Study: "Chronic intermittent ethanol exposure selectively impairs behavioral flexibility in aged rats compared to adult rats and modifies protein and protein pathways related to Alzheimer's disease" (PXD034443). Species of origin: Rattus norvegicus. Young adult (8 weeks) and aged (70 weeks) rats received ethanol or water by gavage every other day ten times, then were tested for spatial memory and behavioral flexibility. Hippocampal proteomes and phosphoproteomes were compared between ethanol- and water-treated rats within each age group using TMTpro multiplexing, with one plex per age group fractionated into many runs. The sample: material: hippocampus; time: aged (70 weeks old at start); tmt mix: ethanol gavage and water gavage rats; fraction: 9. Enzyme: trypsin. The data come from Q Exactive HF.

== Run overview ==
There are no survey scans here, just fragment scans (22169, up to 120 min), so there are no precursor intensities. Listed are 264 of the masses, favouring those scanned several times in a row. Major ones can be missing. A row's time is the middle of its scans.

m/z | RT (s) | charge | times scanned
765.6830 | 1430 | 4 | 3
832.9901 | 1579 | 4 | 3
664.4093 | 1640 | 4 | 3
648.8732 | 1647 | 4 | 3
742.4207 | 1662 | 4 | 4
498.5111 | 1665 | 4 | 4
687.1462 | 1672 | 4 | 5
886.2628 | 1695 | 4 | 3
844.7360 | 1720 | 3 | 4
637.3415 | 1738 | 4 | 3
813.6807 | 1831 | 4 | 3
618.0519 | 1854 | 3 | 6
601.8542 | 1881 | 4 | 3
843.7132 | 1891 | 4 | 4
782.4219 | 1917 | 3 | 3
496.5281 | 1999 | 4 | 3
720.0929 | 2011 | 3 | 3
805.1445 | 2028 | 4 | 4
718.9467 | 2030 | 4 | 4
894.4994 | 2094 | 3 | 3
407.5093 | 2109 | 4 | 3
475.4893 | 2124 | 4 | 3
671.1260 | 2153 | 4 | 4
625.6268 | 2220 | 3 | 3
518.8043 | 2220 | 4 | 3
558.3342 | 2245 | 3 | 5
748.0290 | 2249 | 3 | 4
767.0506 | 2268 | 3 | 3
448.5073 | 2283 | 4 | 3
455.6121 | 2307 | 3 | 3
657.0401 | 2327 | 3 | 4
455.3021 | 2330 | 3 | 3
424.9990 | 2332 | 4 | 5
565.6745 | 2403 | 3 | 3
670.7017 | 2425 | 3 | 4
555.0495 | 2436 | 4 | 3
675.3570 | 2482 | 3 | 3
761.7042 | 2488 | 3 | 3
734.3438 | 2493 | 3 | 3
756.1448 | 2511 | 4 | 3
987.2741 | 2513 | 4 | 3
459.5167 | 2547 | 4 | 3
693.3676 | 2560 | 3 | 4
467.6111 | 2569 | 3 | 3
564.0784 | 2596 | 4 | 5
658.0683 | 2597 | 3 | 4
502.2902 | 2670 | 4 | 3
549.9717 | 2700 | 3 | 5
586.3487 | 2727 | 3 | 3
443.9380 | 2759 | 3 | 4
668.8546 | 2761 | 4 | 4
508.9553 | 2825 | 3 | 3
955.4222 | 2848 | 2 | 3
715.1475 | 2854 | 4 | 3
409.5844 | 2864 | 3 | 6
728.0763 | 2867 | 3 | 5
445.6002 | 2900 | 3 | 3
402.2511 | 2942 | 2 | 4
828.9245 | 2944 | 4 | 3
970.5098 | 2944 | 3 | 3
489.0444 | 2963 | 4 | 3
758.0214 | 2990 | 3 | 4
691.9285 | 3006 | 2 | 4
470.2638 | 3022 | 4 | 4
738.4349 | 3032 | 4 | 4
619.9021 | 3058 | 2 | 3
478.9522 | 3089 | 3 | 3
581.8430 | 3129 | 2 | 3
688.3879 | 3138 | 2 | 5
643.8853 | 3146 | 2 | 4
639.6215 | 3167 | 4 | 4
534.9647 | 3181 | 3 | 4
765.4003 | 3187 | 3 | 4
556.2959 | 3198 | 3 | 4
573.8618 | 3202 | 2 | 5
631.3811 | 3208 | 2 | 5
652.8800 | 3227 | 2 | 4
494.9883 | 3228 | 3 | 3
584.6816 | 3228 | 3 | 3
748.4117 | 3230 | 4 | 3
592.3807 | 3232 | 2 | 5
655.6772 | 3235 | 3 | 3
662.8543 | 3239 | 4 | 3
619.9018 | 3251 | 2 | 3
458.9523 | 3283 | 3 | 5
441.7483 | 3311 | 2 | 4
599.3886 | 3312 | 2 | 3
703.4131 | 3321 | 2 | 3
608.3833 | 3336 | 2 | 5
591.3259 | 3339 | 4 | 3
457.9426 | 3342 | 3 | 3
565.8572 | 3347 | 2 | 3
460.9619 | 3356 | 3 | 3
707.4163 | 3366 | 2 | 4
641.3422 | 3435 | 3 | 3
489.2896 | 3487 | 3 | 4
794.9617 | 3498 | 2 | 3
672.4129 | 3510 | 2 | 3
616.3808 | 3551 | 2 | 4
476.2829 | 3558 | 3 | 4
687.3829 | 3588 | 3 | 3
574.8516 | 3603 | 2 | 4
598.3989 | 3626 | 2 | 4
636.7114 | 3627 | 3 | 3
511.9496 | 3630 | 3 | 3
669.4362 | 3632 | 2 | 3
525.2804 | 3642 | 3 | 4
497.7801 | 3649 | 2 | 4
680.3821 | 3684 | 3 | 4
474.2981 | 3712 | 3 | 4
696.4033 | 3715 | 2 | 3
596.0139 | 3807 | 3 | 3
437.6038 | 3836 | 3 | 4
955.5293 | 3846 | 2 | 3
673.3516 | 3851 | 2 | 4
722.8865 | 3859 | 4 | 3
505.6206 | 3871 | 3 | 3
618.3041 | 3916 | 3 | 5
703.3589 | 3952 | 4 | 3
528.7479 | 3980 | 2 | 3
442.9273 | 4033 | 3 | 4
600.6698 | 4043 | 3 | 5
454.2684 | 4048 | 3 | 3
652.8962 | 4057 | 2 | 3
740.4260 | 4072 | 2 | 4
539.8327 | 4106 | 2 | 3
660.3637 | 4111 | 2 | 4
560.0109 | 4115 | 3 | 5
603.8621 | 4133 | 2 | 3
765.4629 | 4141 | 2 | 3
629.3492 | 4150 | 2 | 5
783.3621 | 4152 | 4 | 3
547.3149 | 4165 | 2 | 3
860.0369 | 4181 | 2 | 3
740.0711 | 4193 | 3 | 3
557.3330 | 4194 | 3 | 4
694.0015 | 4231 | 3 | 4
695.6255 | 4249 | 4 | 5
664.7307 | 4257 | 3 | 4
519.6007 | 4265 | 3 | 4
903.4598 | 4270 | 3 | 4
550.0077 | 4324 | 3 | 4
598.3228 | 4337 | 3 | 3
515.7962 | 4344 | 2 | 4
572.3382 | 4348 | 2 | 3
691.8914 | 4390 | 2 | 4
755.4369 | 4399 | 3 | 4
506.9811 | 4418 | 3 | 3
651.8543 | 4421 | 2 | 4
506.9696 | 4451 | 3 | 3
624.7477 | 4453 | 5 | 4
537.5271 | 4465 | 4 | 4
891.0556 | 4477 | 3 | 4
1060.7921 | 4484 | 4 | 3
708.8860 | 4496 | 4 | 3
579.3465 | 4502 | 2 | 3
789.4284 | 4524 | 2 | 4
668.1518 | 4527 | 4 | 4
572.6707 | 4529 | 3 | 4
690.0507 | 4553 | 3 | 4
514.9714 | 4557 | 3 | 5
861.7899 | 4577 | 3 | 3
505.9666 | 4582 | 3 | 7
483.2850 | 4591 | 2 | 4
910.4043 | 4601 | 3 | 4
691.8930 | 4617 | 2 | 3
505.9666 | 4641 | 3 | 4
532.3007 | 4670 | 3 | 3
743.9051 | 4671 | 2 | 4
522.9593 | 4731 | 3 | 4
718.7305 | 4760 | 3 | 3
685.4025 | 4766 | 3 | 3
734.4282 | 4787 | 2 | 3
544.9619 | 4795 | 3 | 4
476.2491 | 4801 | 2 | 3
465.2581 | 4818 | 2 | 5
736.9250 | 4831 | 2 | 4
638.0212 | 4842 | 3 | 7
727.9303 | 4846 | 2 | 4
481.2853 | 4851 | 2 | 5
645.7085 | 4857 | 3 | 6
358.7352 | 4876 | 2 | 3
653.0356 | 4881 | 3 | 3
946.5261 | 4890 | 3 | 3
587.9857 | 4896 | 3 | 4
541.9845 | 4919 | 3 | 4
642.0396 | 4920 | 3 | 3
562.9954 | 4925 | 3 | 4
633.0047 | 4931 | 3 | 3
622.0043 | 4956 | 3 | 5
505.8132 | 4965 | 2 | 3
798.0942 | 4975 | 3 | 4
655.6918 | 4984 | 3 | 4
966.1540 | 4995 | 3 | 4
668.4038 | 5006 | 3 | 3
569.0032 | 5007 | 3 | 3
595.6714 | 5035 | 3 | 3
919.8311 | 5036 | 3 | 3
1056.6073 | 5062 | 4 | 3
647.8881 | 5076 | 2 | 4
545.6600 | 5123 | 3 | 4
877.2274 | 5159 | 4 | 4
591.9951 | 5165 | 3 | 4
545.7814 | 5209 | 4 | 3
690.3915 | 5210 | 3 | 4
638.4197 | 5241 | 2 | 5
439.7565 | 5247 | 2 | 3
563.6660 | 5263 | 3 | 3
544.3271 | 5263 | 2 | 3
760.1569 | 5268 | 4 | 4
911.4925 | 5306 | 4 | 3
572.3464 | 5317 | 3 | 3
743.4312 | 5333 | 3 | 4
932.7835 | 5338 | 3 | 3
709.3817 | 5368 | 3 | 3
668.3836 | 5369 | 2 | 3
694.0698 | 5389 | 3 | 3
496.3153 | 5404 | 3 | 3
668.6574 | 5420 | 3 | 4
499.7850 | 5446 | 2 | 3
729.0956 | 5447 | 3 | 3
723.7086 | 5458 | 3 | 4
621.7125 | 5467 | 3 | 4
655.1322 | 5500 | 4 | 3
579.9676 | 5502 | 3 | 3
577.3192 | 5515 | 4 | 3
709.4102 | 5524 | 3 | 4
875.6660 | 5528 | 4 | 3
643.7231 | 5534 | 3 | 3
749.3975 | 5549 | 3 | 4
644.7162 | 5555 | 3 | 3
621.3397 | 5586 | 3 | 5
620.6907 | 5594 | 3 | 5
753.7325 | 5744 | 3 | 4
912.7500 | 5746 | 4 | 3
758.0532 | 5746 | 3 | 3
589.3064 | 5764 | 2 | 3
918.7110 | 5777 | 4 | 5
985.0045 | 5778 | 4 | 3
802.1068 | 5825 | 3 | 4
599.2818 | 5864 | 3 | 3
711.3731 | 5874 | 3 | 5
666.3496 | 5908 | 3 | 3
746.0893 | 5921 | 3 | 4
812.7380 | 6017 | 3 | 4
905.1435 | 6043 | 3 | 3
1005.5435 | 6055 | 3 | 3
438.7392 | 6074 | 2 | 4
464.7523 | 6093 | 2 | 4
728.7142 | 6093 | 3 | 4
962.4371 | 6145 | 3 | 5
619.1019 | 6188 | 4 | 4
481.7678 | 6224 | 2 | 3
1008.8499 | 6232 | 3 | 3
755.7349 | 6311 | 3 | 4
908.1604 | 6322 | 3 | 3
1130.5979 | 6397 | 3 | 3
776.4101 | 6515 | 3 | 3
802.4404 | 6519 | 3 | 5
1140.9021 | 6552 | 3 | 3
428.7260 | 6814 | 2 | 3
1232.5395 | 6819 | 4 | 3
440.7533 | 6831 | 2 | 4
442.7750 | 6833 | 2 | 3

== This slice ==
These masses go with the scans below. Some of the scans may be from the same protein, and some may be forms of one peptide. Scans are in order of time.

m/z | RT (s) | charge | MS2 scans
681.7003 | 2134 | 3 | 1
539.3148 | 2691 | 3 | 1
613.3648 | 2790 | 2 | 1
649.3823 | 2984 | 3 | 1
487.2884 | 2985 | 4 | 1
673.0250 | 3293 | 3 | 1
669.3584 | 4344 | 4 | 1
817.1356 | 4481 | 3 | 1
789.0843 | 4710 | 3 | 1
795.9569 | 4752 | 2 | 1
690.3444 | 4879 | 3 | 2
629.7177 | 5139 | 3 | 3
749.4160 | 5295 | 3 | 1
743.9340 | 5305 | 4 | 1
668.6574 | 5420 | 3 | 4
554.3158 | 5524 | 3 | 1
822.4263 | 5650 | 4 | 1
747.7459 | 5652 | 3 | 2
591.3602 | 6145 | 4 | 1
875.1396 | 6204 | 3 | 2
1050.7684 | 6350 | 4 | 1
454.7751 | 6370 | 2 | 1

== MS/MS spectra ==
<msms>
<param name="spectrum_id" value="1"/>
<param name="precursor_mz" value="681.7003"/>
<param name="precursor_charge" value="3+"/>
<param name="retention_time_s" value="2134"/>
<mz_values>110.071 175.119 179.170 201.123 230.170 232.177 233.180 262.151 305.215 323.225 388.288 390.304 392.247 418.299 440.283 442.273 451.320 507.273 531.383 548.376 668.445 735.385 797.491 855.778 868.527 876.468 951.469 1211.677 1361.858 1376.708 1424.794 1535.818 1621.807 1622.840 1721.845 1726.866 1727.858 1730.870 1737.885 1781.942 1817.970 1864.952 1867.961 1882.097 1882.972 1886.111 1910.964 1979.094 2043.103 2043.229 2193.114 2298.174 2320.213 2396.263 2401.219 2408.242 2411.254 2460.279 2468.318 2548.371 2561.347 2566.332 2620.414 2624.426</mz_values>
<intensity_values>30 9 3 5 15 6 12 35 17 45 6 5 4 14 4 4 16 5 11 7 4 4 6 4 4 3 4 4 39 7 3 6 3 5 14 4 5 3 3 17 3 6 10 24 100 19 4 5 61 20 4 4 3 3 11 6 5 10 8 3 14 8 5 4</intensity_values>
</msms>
ID: (tmtpro)-SDVEQEK(tmtpro)IEN(deam)SR, probability 0.55
Peak annotations:
y2: 262.15
b10: 1781.94
tag ion: 305.22
y1: 175.12
b2: 507.27
b4: 735.39
b1: 392.25
b7: 1424.79

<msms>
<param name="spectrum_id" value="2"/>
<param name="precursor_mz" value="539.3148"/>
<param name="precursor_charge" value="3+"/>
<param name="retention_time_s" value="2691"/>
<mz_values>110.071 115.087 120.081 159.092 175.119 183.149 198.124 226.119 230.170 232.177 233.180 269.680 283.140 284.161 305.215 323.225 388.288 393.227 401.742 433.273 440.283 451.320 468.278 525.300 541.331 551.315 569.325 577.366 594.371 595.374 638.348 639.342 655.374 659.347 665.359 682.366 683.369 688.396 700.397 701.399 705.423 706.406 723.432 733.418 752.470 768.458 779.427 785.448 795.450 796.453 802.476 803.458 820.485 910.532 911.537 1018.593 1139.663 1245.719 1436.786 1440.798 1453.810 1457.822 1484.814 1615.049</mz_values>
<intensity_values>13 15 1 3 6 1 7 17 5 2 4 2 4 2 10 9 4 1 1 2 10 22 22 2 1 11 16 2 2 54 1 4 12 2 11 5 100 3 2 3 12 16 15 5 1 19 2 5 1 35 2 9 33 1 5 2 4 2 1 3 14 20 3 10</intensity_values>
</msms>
ID: (tmtpro)-YTNLPQGSK(tmtpro), probability 0.99
Peak annotations:
b3: 683.37
y3: 595.37
b4: 796.45
y5: 820.49
y1: 451.32
b1: 468.28
a4: 768.46
internal PQ: 226.12
y4-NH3: 706.41
b2: 569.33
y4: 723.43
y4-H2O: 705.42
a3: 655.37
b3-H2O: 665.36
b2-H2O: 551.32
tag ion: 305.22
a1: 440.28
y5-NH3: 803.46
internal PQ-CO: 198.12
internal PQG: 283.14
y2++: 269.68
y3-H2O: 577.37
b4-NH3: 779.43
y5-H2O: 802.48
a2: 541.33
y5-H2O++: 401.74

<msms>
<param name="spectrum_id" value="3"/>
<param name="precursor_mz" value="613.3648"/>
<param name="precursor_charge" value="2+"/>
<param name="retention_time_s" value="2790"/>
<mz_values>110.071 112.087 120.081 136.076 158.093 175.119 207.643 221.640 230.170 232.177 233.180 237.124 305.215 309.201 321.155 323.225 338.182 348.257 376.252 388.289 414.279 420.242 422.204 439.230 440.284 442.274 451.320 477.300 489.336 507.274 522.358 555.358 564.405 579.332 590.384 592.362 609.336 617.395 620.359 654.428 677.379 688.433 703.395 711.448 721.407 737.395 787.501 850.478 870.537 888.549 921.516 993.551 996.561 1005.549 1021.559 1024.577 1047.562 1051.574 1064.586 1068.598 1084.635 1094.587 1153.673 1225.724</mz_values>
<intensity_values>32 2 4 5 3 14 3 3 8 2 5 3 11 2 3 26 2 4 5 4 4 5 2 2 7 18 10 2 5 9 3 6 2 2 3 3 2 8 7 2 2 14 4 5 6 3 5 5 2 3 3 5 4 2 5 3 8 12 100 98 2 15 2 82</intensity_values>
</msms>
ID: (tmtpro)-ALQAVTYR, probability 0.90
Peak annotations:
prec: 1225.72
y1: 175.12
b4: 688.43
tag ion: 305.22
b3: 617.40
b5: 787.50
b1: 376.25
y7: 850.48
Y immonium: 136.08
b2: 489.34
a1: 348.26
y2-NH3: 321.16
y1-NH3: 158.09
b6: 888.55
y6: 737.40
y3-NH3: 422.20
y3: 439.23
b6-H2O: 870.54
y5: 609.34
y2: 338.18
R-NH3 immonium: 112.09

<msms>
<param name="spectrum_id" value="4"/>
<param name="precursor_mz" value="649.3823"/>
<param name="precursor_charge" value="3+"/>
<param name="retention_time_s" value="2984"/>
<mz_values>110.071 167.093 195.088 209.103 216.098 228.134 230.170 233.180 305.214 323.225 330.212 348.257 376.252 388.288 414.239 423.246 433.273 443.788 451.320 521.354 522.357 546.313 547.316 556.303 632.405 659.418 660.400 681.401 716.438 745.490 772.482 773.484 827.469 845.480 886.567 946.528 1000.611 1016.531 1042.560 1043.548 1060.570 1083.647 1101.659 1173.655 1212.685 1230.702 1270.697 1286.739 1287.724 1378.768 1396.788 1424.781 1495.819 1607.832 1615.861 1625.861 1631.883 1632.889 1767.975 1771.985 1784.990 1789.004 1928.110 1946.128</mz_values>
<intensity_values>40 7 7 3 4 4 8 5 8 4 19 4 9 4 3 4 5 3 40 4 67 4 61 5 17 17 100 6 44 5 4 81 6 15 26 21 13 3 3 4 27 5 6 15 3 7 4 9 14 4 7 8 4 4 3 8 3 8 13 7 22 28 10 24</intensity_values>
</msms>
ID: (tmtpro)-AGNILLNTEGHAK(tmtpro), probability 0.99
Peak annotations:
b4: 660.40
b5: 773.48
y2: 522.36
b3: 547.32
y4: 716.44
H immonium: 110.07
y1: 451.32
y7: 1060.57
b6: 886.57
prec: 1946.13
y6: 946.53
y3++: 330.21
y3: 659.42
a4: 632.41
y8: 1173.66
y5: 845.48
b10: 1287.72
b7: 1000.61
b1: 376.25
y9: 1286.74
tag ion: 305.21
b11: 1424.78
internal GH: 195.09
b9: 1230.70
internal GH-CO: 167.09
a11: 1396.79
b8: 1101.66
y5-H2O: 827.47
b2: 433.27
b8-H2O: 1083.65
a5: 745.49
internal NT: 216.10
internal NI: 228.13
y5++: 423.25
y7-NH3: 1043.55
b12: 1495.82
a1: 348.26
b10-NH3: 1270.70
b9-H2O: 1212.69
y7-H2O: 1042.56
y5-H2O++: 414.24
internal HA: 209.10

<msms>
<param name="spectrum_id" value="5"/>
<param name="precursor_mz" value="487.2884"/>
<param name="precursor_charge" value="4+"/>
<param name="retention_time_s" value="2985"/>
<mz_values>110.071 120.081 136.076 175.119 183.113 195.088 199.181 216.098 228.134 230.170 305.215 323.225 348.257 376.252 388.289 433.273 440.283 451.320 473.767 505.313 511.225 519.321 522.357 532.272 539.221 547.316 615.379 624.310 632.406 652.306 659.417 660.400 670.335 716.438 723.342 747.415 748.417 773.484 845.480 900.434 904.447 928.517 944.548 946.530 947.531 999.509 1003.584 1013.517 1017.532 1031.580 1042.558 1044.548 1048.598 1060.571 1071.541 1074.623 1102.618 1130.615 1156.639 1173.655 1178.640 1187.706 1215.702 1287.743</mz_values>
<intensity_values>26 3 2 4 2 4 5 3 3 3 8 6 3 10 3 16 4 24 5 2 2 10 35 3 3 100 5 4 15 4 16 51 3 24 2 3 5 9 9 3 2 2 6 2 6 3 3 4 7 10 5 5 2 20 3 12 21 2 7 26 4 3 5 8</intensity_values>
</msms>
The same neutral mass as scan 4, at another charge and at about the same time. The peaks in common include that scan's y1, y2, y3, y4, y5, y6, y7 and y8.
ID: (tmtpro)-AGNILLNTEGHAK(tmtpro), probability 0.99
Peak annotations:
b3: 547.32
b4: 660.40
y2: 522.36
H immonium: 110.07
y8: 1173.66
y4: 716.44
y1: 451.32
y7: 1060.57
y3: 659.42
b2: 433.27
a4: 632.41
a3: 519.32
b1: 376.25
b5: 773.48
y5: 845.48
tag ion: 305.22
y8-NH3: 1156.64
y7-H2O: 1042.56
y6++: 473.77
b12++: 748.42
internal GH: 195.09
internal NI: 228.13
internal NT: 216.10
a1: 348.26
y6-H2O: 928.52
y6: 946.53

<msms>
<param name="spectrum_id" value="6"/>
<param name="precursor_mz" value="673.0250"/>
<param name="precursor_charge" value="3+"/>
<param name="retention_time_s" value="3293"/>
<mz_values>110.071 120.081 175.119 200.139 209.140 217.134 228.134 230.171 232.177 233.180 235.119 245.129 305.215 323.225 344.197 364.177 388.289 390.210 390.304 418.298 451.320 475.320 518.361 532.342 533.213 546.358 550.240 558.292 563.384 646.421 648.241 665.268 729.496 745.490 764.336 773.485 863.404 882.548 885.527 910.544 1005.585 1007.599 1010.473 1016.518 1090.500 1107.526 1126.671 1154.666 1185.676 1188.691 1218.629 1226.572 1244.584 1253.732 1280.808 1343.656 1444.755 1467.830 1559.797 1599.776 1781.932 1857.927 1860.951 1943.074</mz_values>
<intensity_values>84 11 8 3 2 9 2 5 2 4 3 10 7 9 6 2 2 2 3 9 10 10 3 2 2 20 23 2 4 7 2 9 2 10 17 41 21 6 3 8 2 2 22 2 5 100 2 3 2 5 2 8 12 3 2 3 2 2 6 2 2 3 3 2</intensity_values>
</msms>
ID: (tmtpro)-LGAQVHPFVVDC(cam)SQR, probability 0.99
Peak annotations:
y9: 1107.53
H immonium: 110.07
b5: 773.49
y4: 550.24
y8: 1010.47
y7: 863.40
b3: 546.36
y6: 764.34
y10: 1244.58
F immonium: 120.08
b2: 475.32
internal PF: 245.13
a5: 745.49
b1: 418.30
internal PF-CO: 217.13
y5: 665.27
b6: 910.54
y10-H2O: 1226.57
y1: 175.12
tag ion: 305.22
a6: 882.55
internal PFV: 344.20
y9-NH3: 1090.50
internal QV-CO: 200.14
b9: 1253.73
internal HP: 235.12
b8: 1154.67
y11: 1343.66
a3: 518.36
a1: 390.30
internal QV: 228.13
b11: 1467.83
a8: 1126.67
y5-NH3: 648.24
internal PFVVD: 558.29
b7: 1007.60
y4-NH3: 533.21
y14: 1599.78
y3: 390.21

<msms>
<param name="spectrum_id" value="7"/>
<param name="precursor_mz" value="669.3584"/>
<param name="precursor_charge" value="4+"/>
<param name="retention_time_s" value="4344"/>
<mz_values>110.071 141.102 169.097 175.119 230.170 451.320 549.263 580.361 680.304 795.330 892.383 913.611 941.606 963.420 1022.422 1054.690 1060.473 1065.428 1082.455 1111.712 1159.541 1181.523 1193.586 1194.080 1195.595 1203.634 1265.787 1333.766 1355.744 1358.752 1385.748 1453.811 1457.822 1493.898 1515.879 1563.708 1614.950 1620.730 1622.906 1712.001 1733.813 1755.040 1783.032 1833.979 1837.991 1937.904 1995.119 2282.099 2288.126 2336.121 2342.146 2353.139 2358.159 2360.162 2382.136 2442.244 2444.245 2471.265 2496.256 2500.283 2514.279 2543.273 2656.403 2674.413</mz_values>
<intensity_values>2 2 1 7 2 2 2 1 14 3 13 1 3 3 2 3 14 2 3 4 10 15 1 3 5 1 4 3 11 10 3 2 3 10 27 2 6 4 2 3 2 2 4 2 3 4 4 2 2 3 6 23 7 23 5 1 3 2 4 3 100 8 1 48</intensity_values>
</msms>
ID: (tmtpro)-K(tmtpro)GFIGPGIDVPAPDMSTGER, carrying a sodium ion in place of a proton (+21.982 Da) at an undetermined site, probability 0.90
Peak annotations:
prec: 2674.41
b9: 1515.88
y10: 1060.47
y6: 680.30
y8: 892.38
y11: 1159.54
y1: 175.12
b10: 1614.95
b12: 1783.03
y16: 1620.73
y19: 1937.90
b14: 1995.12
b5: 1111.71
b7: 1265.79
b19: 2500.28
y9: 963.42
b4: 1054.69
b3: 941.61
y7: 795.33
b11: 1712.00
y17: 1733.81
y15: 1563.71
a12: 1755.04
y5: 549.26
a3: 913.61

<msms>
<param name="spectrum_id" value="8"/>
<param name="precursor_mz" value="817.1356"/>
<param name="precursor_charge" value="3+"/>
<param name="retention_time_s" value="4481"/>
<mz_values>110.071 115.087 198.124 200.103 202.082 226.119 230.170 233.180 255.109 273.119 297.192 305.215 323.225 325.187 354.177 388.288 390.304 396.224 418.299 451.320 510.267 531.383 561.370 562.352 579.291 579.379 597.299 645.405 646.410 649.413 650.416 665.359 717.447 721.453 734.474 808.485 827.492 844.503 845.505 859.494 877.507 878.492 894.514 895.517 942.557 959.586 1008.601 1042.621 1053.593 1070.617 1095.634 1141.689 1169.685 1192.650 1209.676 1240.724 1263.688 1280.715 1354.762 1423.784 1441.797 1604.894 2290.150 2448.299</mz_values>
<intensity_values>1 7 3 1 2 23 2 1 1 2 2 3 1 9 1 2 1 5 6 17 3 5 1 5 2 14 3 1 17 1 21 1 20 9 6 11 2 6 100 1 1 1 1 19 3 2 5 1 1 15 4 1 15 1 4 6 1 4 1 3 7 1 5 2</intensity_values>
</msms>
ID: (tmtpro)-LLDAQPQVANSLSSAAQK(tmtpro), probability 0.99
Peak annotations:
b5: 845.51
internal QP: 226.12
y3: 650.42
b4: 717.45
y6: 895.52
y1: 451.32
b3: 646.41
b7: 1070.62
b8: 1169.69
y2: 579.38
y5: 808.49
y4: 721.45
internal PQV: 325.19
b11: 1441.80
b9: 1240.72
b1: 418.30
internal PQVA: 396.22
b2: 531.38
y7: 1008.60
y2-NH3: 562.35
y9: 1209.68
y10: 1280.72
y8: 1095.63
b11-H2O: 1423.78
tag ion: 305.22
internal QP-CO: 198.12
b6: 942.56
internal PQVAN: 510.27
internal PQVANS: 597.30
internal NS: 202.08
internal ANS: 273.12
b5-H2O: 827.49
internal ANS-H2O: 255.11
b7-NH3: 1053.59
b10: 1354.76
a1: 390.30
a7: 1042.62
y2-H2O: 561.37
internal AQ: 200.10
y10-NH3: 1263.69
a8: 1141.69
y13: 1604.89
y6-NH3: 878.49
y9-NH3: 1192.65
internal QPQ: 354.18
y6-H2O: 877.51

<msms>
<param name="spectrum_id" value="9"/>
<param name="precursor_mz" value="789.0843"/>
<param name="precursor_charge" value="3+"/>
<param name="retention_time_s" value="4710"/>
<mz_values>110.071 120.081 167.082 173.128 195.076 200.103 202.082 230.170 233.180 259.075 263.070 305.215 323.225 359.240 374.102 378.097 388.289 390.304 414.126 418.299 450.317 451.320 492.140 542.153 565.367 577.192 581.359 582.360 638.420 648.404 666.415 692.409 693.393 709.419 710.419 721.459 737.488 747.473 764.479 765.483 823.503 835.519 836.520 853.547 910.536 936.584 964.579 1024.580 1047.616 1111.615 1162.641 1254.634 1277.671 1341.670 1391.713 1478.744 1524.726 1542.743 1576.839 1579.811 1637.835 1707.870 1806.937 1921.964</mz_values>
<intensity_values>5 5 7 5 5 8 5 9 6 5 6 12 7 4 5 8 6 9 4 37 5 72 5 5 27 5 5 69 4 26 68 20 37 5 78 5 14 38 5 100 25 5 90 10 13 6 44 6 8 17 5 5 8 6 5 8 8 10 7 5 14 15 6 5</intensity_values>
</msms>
ID: (tmtpro)-IFTVAQM(ox)DDNSIQMK(tmtpro), probability 0.99
Peak annotations:
b4: 765.48
b5: 836.52
y3: 710.42
y1: 451.32
y2: 582.36
b3: 666.42
b6: 964.58
b4-H2O: 747.47
b1: 418.30
y3-NH3: 693.39
b2: 565.37
b3-H2O: 648.40
y4: 823.50
y3-H2O: 692.41
b7: 1111.62
a4: 737.49
y5: 910.54
tag ion: 305.22
b11: 1542.74
a1: 390.30
internal AQ: 200.10
b11-H2O: 1524.73
b9-CH4SO: 1277.67
b11-CH4SO: 1478.74
b7-CH4SO: 1047.62
internal M(ox)DD: 378.10
a6: 936.58
internal M(ox)D: 263.07
b9: 1341.67
y6: 1024.58
b10-CH4SO: 1391.71
F immonium: 120.08
internal NS: 202.08
internal M(ox)DDN: 492.14
y8: 1254.63
b8-CH4SO: 1162.64
a3: 638.42

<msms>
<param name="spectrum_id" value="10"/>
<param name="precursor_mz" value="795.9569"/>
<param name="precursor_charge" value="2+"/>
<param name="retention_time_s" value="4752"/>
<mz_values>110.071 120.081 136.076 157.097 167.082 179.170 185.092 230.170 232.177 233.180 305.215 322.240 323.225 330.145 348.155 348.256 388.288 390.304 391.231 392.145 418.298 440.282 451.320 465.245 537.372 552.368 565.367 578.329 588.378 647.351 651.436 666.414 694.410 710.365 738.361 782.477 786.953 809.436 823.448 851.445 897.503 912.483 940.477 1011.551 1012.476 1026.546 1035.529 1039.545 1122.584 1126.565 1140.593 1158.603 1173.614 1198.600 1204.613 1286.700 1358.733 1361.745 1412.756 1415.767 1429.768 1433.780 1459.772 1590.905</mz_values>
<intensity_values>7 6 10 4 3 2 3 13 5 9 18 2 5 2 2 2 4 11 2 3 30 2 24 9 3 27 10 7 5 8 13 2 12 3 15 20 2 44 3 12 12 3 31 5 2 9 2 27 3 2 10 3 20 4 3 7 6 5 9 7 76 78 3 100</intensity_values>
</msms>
ID: (tmtpro)-LFEDMVTK(tmtpro), probability 0.99
Peak annotations:
prec: 1590.91
b4: 809.44
b5: 940.48
b1: 418.30
y2: 552.37
b6: 1039.55
y1: 451.32
y4: 782.48
y7: 1173.61
tag ion: 305.22
y3: 651.44
y5: 897.50
b3: 694.41
a1: 390.30
b2: 565.37
b7: 1140.59
y6: 1026.55
F immonium: 120.08
a6: 1011.55
a5: 912.48
b7-H2O: 1122.58
a2: 537.37
internal FED: 392.15
prec-H2O++: 786.95
a3: 666.41

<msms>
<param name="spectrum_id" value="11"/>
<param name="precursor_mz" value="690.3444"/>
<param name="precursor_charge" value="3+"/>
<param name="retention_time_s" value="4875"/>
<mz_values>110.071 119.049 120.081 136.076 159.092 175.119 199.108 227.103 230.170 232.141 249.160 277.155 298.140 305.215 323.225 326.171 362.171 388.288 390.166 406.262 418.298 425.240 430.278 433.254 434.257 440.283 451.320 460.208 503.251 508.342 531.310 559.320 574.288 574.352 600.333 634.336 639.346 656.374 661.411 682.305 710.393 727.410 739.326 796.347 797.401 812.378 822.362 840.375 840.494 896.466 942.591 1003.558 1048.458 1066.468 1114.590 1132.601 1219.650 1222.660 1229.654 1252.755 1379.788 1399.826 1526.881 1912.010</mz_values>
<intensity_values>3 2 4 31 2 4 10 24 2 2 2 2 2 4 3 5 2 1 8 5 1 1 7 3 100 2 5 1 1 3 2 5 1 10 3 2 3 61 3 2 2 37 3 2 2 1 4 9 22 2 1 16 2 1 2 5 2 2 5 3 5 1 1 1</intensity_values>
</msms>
ID: (tmtpro)-EPC(triox)GTPEYLAPEVVGR, probability 0.90
Peak annotations:
b1: 434.26
y6: 656.37
y7: 727.41
Y immonium: 136.08
internal PE: 227.10
y8: 840.49
y9: 1003.56
internal TP: 199.11
b5: 840.38
internal PEY: 390.17
y4: 430.28
y10: 1132.60
y11: 1229.65
internal PEV: 326.17
a1: 406.26
y5: 559.32
b5-H2O: 822.36
tag ion: 305.22
y1: 175.12
y6-NH3: 639.35
b4: 739.33
y2: 232.14
b7-H2O: 1048.46
internal YL-CO: 249.16
b2: 531.31
internal YL: 277.16
y10-H2O: 1114.59
b3: 682.31
internal APE: 298.14
internal PEYL: 503.25
internal PEVV: 425.24
internal PEYLA: 574.29
a5: 812.38
b7: 1066.47

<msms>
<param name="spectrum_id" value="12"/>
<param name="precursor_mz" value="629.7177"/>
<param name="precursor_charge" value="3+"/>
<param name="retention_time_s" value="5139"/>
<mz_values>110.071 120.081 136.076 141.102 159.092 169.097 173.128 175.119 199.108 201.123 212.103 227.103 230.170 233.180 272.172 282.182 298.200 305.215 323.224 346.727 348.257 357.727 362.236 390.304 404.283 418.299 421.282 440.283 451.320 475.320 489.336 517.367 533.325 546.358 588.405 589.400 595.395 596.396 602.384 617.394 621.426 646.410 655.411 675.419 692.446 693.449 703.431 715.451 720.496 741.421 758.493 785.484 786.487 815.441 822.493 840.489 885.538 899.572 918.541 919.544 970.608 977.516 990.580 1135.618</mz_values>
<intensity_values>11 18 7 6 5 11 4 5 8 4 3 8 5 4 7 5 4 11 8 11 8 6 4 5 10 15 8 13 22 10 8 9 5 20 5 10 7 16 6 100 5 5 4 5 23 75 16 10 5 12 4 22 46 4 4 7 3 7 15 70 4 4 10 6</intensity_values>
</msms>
ID: (tmtpro)-LAGAPALAPEPPLIPR, probability 0.99
Peak annotations:
b4: 617.39
y6: 692.45
b6: 785.48
b3: 546.36
y8: 918.54
b1: 418.30
y6++: 346.73
tag ion: 305.22
a4: 589.40
internal PPLI: 421.28
b2: 489.34
y2: 272.17
y5: 595.40
y1: 175.12
a1: 390.30
internal PAL: 282.18
y6-NH3: 675.42
y5++: 298.20

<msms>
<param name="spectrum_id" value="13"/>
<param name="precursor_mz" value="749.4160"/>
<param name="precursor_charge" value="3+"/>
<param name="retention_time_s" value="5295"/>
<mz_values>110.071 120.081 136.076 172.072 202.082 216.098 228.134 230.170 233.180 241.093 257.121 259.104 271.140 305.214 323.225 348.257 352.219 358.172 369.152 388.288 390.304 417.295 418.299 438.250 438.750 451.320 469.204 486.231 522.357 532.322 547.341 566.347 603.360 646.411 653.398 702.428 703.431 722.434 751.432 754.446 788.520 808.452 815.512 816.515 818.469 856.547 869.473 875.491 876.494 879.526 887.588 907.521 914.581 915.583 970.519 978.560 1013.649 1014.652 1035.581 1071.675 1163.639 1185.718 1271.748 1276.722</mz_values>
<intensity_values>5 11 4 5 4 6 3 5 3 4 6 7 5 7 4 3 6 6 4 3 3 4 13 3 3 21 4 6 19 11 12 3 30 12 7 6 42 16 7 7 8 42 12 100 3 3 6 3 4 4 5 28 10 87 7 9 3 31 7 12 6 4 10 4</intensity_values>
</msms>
ID: (tmtpro)-LADFGVAGQLTDTMAK(tmtpro), probability 0.99
Peak annotations:
b5: 808.45
b6: 907.52
y1: 451.32
y2: 522.36
b1: 418.30
F immonium: 120.08
b7: 978.56
y6: 970.52
y3: 653.40
b8: 1035.58
b4: 751.43
tag ion: 305.21
y4: 754.45
b9: 1163.64
y5: 869.47
a6: 879.53
b10: 1276.72
internal GVA: 228.13
a1: 390.30

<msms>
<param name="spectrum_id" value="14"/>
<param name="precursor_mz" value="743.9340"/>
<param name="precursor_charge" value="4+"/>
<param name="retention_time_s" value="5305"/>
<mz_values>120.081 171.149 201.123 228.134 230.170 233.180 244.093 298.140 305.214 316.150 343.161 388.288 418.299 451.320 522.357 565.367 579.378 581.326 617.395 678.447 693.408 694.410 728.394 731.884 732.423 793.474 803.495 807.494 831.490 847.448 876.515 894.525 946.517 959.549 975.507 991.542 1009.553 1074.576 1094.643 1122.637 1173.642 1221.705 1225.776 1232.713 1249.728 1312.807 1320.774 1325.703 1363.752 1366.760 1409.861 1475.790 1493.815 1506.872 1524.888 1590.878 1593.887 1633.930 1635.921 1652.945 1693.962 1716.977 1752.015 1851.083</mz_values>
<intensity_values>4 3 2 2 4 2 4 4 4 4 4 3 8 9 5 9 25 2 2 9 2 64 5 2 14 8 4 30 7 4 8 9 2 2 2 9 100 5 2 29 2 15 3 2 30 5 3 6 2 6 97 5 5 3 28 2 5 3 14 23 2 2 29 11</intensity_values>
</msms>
ID: (tmtpro)-LFEISDIVVQDPSK(tmtpro)DVGAK(tmtpro), probability 0.99
Peak annotations:
b6: 1009.55
y8: 1409.86
b3: 694.41
b4: 807.49
y11: 1752.02
b7: 1122.64
y9: 1524.89
y3: 579.38
y10: 1652.95
b8: 1221.71
internal DPSK(tmtpro): 732.42
y10-NH3: 1635.92
y12: 1851.08
y1: 451.32
b2: 565.37
b5: 894.53
y4: 678.45
b6-H2O: 991.54
b1: 418.30
y11++: 876.52
y5: 793.47
internal PSK(tmtpro)DV: 831.49
y7: 1312.81
y2: 522.36
internal VQD: 343.16
internal QD: 244.09
tag ion: 305.21
F immonium: 120.08
internal ISD: 316.15
internal ISD-H2O: 298.14
y6: 1225.78
b9: 1320.77
y9-H2O: 1506.87
internal IS: 201.12
a7: 1094.64
internal VQ: 228.13
internal PSK(tmtpro): 617.40

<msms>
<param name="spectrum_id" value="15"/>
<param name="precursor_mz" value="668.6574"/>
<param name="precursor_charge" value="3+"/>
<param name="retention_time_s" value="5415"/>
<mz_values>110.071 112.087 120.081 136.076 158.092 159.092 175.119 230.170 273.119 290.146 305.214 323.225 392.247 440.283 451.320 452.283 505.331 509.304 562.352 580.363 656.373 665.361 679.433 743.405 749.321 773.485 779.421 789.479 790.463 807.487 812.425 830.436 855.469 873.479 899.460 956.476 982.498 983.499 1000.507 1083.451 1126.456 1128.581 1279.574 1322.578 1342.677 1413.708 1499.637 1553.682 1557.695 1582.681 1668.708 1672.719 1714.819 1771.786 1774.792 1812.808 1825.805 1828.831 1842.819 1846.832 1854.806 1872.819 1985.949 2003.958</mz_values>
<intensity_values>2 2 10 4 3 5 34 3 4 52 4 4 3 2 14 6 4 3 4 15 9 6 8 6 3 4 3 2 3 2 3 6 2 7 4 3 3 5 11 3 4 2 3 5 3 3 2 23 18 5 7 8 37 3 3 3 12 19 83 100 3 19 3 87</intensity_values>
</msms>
ID: unknown

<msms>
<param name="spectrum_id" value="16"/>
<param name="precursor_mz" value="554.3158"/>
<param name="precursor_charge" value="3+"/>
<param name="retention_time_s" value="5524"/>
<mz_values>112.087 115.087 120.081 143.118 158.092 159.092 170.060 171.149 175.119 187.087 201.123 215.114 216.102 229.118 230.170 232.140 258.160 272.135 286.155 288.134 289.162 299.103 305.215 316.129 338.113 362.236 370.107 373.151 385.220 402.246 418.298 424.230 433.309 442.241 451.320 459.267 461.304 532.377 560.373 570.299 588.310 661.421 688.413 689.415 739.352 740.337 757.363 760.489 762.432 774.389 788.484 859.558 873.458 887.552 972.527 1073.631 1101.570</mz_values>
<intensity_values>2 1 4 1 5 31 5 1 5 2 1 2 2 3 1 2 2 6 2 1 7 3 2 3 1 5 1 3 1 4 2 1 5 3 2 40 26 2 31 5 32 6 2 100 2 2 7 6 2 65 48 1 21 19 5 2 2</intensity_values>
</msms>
ID: (tmtpro)-GVVEVVWEGLGGR, probability 0.99
Peak annotations:
b4: 689.42
y7: 774.39
b5: 788.48
y5: 459.27
y6: 588.31
W immonium: 159.09
b3: 560.37
b2: 461.30
y8: 873.46
b6: 887.55
y3: 289.16
y7-NH3: 757.36
a4: 661.42
y3-NH3: 272.14
a5: 760.49
y6-H2O: 570.30
b1: 362.24
y1: 175.12
y9: 972.53
y1-NH3: 158.09
a2: 433.31
y4: 402.25
y5-NH3: 442.24
internal WEG: 373.15
internal WE: 316.13
internal VE: 229.12
internal VW: 286.16
internal VW-CO: 258.16
b7: 1073.63
a3: 532.38
tag ion: 305.22
y10: 1101.57
y2-NH3: 215.11
y2: 232.14
R-NH3 immonium: 112.09
a6: 859.56
y4-NH3: 385.22
internal VE-CO: 201.12
internal WE-CO: 288.13

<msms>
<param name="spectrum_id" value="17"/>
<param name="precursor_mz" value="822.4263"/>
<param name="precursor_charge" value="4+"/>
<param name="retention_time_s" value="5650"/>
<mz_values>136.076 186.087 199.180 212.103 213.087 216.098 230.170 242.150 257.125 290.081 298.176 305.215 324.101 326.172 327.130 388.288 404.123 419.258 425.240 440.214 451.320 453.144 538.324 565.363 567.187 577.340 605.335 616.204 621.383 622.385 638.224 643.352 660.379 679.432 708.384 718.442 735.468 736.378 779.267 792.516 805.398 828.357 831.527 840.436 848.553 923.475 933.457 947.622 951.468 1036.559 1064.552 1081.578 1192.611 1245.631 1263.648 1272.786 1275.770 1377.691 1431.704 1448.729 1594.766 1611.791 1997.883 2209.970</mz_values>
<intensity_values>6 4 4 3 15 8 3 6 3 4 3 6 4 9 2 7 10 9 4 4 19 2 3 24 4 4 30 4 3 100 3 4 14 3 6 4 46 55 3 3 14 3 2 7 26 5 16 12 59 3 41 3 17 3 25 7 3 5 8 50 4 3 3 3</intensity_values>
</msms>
ID: (tmtpro)-NWMSQLQANAYC(cam)ENPDIVLIGNK(tmtpro), probability 0.99
Peak annotations:
y3: 622.39
b5: 951.47
b3: 736.38
b10: 1448.73
y4: 735.47
b6: 1064.55
b2: 605.34
y5: 848.55
b8: 1263.65
y2: 565.36
y1: 451.32
b7: 1192.61
b5-H2O: 933.46
internal PD: 213.09
b4-H2O: 805.40
y6: 947.62
internal C(cam)EN: 404.12
b1: 419.26
internal PDI: 326.17
b10-NH3: 1431.70
internal SQ: 216.10
y9: 1272.79
tag ion: 305.22
Y immonium: 136.08
internal QL: 242.15
a3: 708.38
a5: 923.48
b9: 1377.69
internal PDIV: 425.24
internal YC(cam)EN: 567.19
internal C(cam)E: 290.08
internal NPDI: 440.21
b11-NH3: 1594.77
internal YC(cam): 324.10
a2: 577.34
y4-NH3: 718.44
internal AN: 186.09
internal ANA: 257.13
internal PDIVL: 538.32
b16-NH3: 2209.97
a6: 1036.56
b11: 1611.79
b8-H2O: 1245.63
internal NP: 212.10
b14-NH3: 1997.88
internal NPD: 327.13
y5-NH3: 831.53
internal YC(cam)E: 453.14

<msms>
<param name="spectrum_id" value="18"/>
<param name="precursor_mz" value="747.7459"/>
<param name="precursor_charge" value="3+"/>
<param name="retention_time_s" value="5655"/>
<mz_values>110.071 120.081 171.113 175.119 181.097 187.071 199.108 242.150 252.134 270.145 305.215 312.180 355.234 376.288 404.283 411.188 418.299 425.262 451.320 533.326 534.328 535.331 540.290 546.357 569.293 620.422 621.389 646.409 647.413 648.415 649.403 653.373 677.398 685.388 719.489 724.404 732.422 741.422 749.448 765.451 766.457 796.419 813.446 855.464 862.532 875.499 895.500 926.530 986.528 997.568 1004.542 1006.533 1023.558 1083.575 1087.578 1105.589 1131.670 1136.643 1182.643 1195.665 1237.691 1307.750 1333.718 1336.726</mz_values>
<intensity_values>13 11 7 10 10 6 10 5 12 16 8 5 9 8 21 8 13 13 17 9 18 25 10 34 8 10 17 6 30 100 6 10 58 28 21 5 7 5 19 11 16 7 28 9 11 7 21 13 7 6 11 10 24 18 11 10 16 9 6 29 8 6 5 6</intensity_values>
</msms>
ID: (tmtpro)-IQMPTETLQELLDLHR, probability 0.99
Peak annotations:
b3: 677.40
b2: 546.36
y8: 1023.56
y7: 895.50
y6: 766.46
y3: 425.26
H immonium: 110.07
b1: 418.30
b7-H2O: 1087.58
b6: 1004.54
y4: 540.29
y8-NH3: 1006.53
y1: 175.12
b7: 1105.59
y5: 653.37
y9: 1136.64
tag ion: 305.22
y10: 1237.69
b5: 875.50
b6-H2O: 986.53
a3: 649.40
y2: 312.18

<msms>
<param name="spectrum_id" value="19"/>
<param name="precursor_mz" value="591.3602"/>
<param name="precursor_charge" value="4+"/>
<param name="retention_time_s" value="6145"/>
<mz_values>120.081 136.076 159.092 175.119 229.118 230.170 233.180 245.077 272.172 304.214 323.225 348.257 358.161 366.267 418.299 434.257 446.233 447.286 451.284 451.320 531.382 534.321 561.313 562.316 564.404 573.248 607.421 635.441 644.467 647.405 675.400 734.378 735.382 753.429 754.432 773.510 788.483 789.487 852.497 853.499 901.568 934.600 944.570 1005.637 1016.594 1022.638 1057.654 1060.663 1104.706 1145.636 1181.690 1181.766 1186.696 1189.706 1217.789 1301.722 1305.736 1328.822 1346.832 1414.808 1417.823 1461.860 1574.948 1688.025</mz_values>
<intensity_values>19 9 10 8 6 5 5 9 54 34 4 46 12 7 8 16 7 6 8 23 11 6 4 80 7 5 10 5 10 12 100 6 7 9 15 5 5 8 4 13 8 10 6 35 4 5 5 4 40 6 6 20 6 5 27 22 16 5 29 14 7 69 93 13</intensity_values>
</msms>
ID: (tmtpro)-EQLLLDELVALVDK(tmtpro)R, probability 0.99
Peak annotations:
b3: 675.40
y11: 1574.95
b2: 562.32
y10: 1461.86
y7: 1104.71
y6: 1005.64
y2++: 304.21
y9: 1346.83
y8: 1217.79
b1: 434.26
y12: 1688.03
a3: 647.41
internal LDE: 358.16
y2: 607.42
y5: 934.60
internal DE: 245.08
b5: 901.57
y1: 175.12
a2: 534.32
internal LD: 229.12
b7: 1145.64
b4: 788.48
y9-H2O: 1328.82
b6: 1016.59

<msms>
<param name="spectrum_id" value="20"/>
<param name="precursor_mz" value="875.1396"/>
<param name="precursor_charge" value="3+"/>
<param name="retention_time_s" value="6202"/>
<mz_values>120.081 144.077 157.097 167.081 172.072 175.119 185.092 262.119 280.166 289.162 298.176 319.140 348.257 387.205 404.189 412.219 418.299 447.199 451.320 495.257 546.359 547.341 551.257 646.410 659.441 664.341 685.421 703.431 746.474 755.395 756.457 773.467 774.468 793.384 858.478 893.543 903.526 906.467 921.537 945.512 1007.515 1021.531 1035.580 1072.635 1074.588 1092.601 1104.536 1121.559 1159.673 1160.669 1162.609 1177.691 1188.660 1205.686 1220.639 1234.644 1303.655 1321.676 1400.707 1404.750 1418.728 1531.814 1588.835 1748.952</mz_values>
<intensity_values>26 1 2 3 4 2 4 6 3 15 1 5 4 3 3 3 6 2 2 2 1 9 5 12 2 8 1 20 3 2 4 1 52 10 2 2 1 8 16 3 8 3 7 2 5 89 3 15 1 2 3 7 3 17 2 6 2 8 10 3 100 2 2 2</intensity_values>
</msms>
ID: (tmtpro)-IEVGAFNGLPSLNTLELFDNR, probability 0.99
Peak annotations:
y12: 1418.73
b8: 1092.60
b5: 774.47
F immonium: 120.08
b4: 703.43
b9: 1205.69
b6: 921.54
y9: 1121.56
y2: 289.16
b3: 646.41
y6: 793.38
y12-H2O: 1400.71
b2: 547.34
y5: 664.34
y7: 906.47
y8: 1007.52
y11: 1321.68
b7: 1035.58
a9: 1177.69
b1: 418.30
internal FN: 262.12
y10: 1234.64
b8-H2O: 1074.59
y4: 551.26
internal FNG: 319.14
b5-H2O: 756.46
internal PS: 185.09
internal NG: 172.07
a5: 746.47
y9-NH3: 1104.54
internal PS-H2O: 167.08
y3: 404.19
internal PSLN: 412.22
internal LPS-H2O: 280.17
b9-NH3: 1188.66
y14: 1588.84
y1: 175.12
y11-H2O: 1303.66
a6: 893.54
internal VG: 157.10
y8-H2O++: 495.26
y13: 1531.81
b6-H2O: 903.53
internal NG-CO: 144.08
internal LPS: 298.18
b4-H2O: 685.42

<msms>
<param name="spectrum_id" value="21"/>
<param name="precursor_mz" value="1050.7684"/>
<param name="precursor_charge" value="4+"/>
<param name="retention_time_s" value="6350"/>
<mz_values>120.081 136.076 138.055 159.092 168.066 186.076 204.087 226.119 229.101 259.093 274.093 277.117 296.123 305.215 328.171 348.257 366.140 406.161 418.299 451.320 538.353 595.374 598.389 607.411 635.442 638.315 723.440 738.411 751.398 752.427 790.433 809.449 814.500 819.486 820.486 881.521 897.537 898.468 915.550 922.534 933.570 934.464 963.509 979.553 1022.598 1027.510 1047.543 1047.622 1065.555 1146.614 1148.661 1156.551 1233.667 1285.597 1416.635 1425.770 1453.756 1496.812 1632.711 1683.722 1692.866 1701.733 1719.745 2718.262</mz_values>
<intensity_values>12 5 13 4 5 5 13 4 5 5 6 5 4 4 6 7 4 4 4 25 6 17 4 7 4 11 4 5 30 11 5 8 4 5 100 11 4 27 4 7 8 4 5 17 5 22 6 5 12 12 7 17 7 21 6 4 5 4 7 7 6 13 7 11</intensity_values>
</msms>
Against scan 2, this peptide measures about 2584.12 Da heavier. Shared peaks include scan 2's y1, y3, y4 and y5.
ID: (tmtpro)-N(deam)M(ox)ALFEEEMDTSPMVSSLLSGLANYTNLPQGSK(tmtpro), probability 0.98
Peak annotations:
y5: 820.49
b4: 751.40
b5: 898.47
y1: 451.32
b6: 1027.51
b8: 1285.60
b7: 1156.55
y3: 595.37
b12-H2O: 1701.73
F immonium: 120.08
b3: 638.32
y6: 933.57
b11: 1632.71
b12: 1719.75
y8: 1148.66
b9: 1416.64
internal PMV: 328.17
y2: 538.35
internal EE: 259.09
internal FE: 277.12
internal PM: 229.10
b6-CH4SO: 963.51
Y immonium: 136.08
y7: 1047.62
tag ion: 305.22
internal FEE: 406.16
y4: 723.44
internal PQ: 226.12
y11: 1496.81
y10: 1425.77

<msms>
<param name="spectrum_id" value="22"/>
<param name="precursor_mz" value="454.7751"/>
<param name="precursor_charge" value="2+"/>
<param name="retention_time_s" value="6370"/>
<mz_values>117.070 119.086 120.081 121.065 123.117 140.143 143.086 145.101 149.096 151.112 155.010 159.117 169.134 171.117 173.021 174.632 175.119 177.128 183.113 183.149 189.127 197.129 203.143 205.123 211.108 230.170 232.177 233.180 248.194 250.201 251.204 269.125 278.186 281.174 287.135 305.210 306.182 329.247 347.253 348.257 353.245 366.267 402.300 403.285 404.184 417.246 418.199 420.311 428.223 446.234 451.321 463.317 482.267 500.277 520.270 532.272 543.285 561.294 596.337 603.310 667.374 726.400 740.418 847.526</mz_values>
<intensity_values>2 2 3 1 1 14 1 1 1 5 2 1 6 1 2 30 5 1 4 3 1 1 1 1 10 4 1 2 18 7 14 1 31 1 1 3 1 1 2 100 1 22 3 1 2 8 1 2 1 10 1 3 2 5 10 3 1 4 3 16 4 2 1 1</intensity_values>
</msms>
ID: no peptide assigned

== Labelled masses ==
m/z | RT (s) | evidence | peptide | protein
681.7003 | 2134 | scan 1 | (tmtpro)-SDVEQEK(tmtpro)IEN(deam)SR (uncertain) | Ehbp1, if the peptide is right
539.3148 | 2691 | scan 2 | (tmtpro)-YTNLPQGSK(tmtpro) | Slc12a5
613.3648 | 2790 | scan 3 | (tmtpro)-ALQAVTYR | Fbxo41
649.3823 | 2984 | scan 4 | (tmtpro)-AGNILLNTEGHAK(tmtpro) | Stk3
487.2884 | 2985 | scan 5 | (tmtpro)-AGNILLNTEGHAK(tmtpro) | Stk3
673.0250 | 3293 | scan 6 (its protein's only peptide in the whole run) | (tmtpro)-LGAQVHPFVVDC(cam)SQR | Hsd17b11 (rests on one peptide)
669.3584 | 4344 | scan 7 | (tmtpro)-K(tmtpro)GFIGPGIDVPAPDMSTGER and a sodium ion in place of a proton (+21.982 Da), position not fixed by the fragments | Glud1
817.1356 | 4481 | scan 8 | (tmtpro)-LLDAQPQVANSLSSAAQK(tmtpro) | Ehbp1
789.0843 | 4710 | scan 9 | (tmtpro)-IFTVAQM(ox)DDNSIQMK(tmtpro) | Slc12a5 (or a close relative)
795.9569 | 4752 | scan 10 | (tmtpro)-LFEDMVTK(tmtpro) | Fbxo41
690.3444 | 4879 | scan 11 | (tmtpro)-EPC(triox)GTPEYLAPEVVGR | Camkv
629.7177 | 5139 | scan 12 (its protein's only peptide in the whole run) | (tmtpro)-LAGAPALAPEPPLIPR | Wdr81 (rests on one peptide)
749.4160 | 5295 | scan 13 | (tmtpro)-LADFGVAGQLTDTMAK(tmtpro) | Stk3
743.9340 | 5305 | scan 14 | (tmtpro)-LFEISDIVVQDPSK(tmtpro)DVGAK(tmtpro) | Farsb
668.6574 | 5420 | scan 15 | unlabelled | -
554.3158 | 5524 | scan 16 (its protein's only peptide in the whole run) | (tmtpro)-GVVEVVWEGLGGR | Palm3 (rests on one peptide)
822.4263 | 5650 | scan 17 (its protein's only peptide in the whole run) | (tmtpro)-NWMSQLQANAYC(cam)ENPDIVLIGNK(tmtpro) | Rab27b (rests on one peptide)
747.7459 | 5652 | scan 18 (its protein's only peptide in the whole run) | (tmtpro)-IQMPTETLQELLDLHR | Gbp2 (rests on one peptide)
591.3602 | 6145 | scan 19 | (tmtpro)-EQLLLDELVALVDK(tmtpro)R | Ehbp1
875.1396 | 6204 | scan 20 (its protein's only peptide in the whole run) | (tmtpro)-IEVGAFNGLPSLNTLELFDNR | Lrrc4b (rests on one peptide)
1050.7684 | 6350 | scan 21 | (tmtpro)-N(deam)M(ox)ALFEEEMDTSPMVSSLLSGLANYTNLPQGSK(tmtpro) | Slc12a5
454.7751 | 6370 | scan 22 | unlabelled | -

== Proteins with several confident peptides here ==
- Scans 2, 9 and 21: 3 peptides of Solute carrier family 12 member 5 (Slc12a5, Q63633). These scans cover residues 67-99 and 881-895 of its 1139 residues. 1 of the peptides could also come from a close relative.
- Scans 3 and 10: 2 peptides of F-box protein 41 (Fbxo41, A0A0G2K9A9). These scans cover residues 683-690 and 844-851 of its 952 residues.
- Scans 4, 5 and 13: 2 peptides of Serine/threonine-protein kinase 3 (Stk3, O54748). These scans cover residues 149-177 of its 491 residues.
- Scans 8 and 19: 2 peptides of EH domain binding protein 1 (Ehbp1, F1LVX2). These scans cover residues 953-970 and 1171-1185 of its 1227 residues. Scan 1 may belong here too.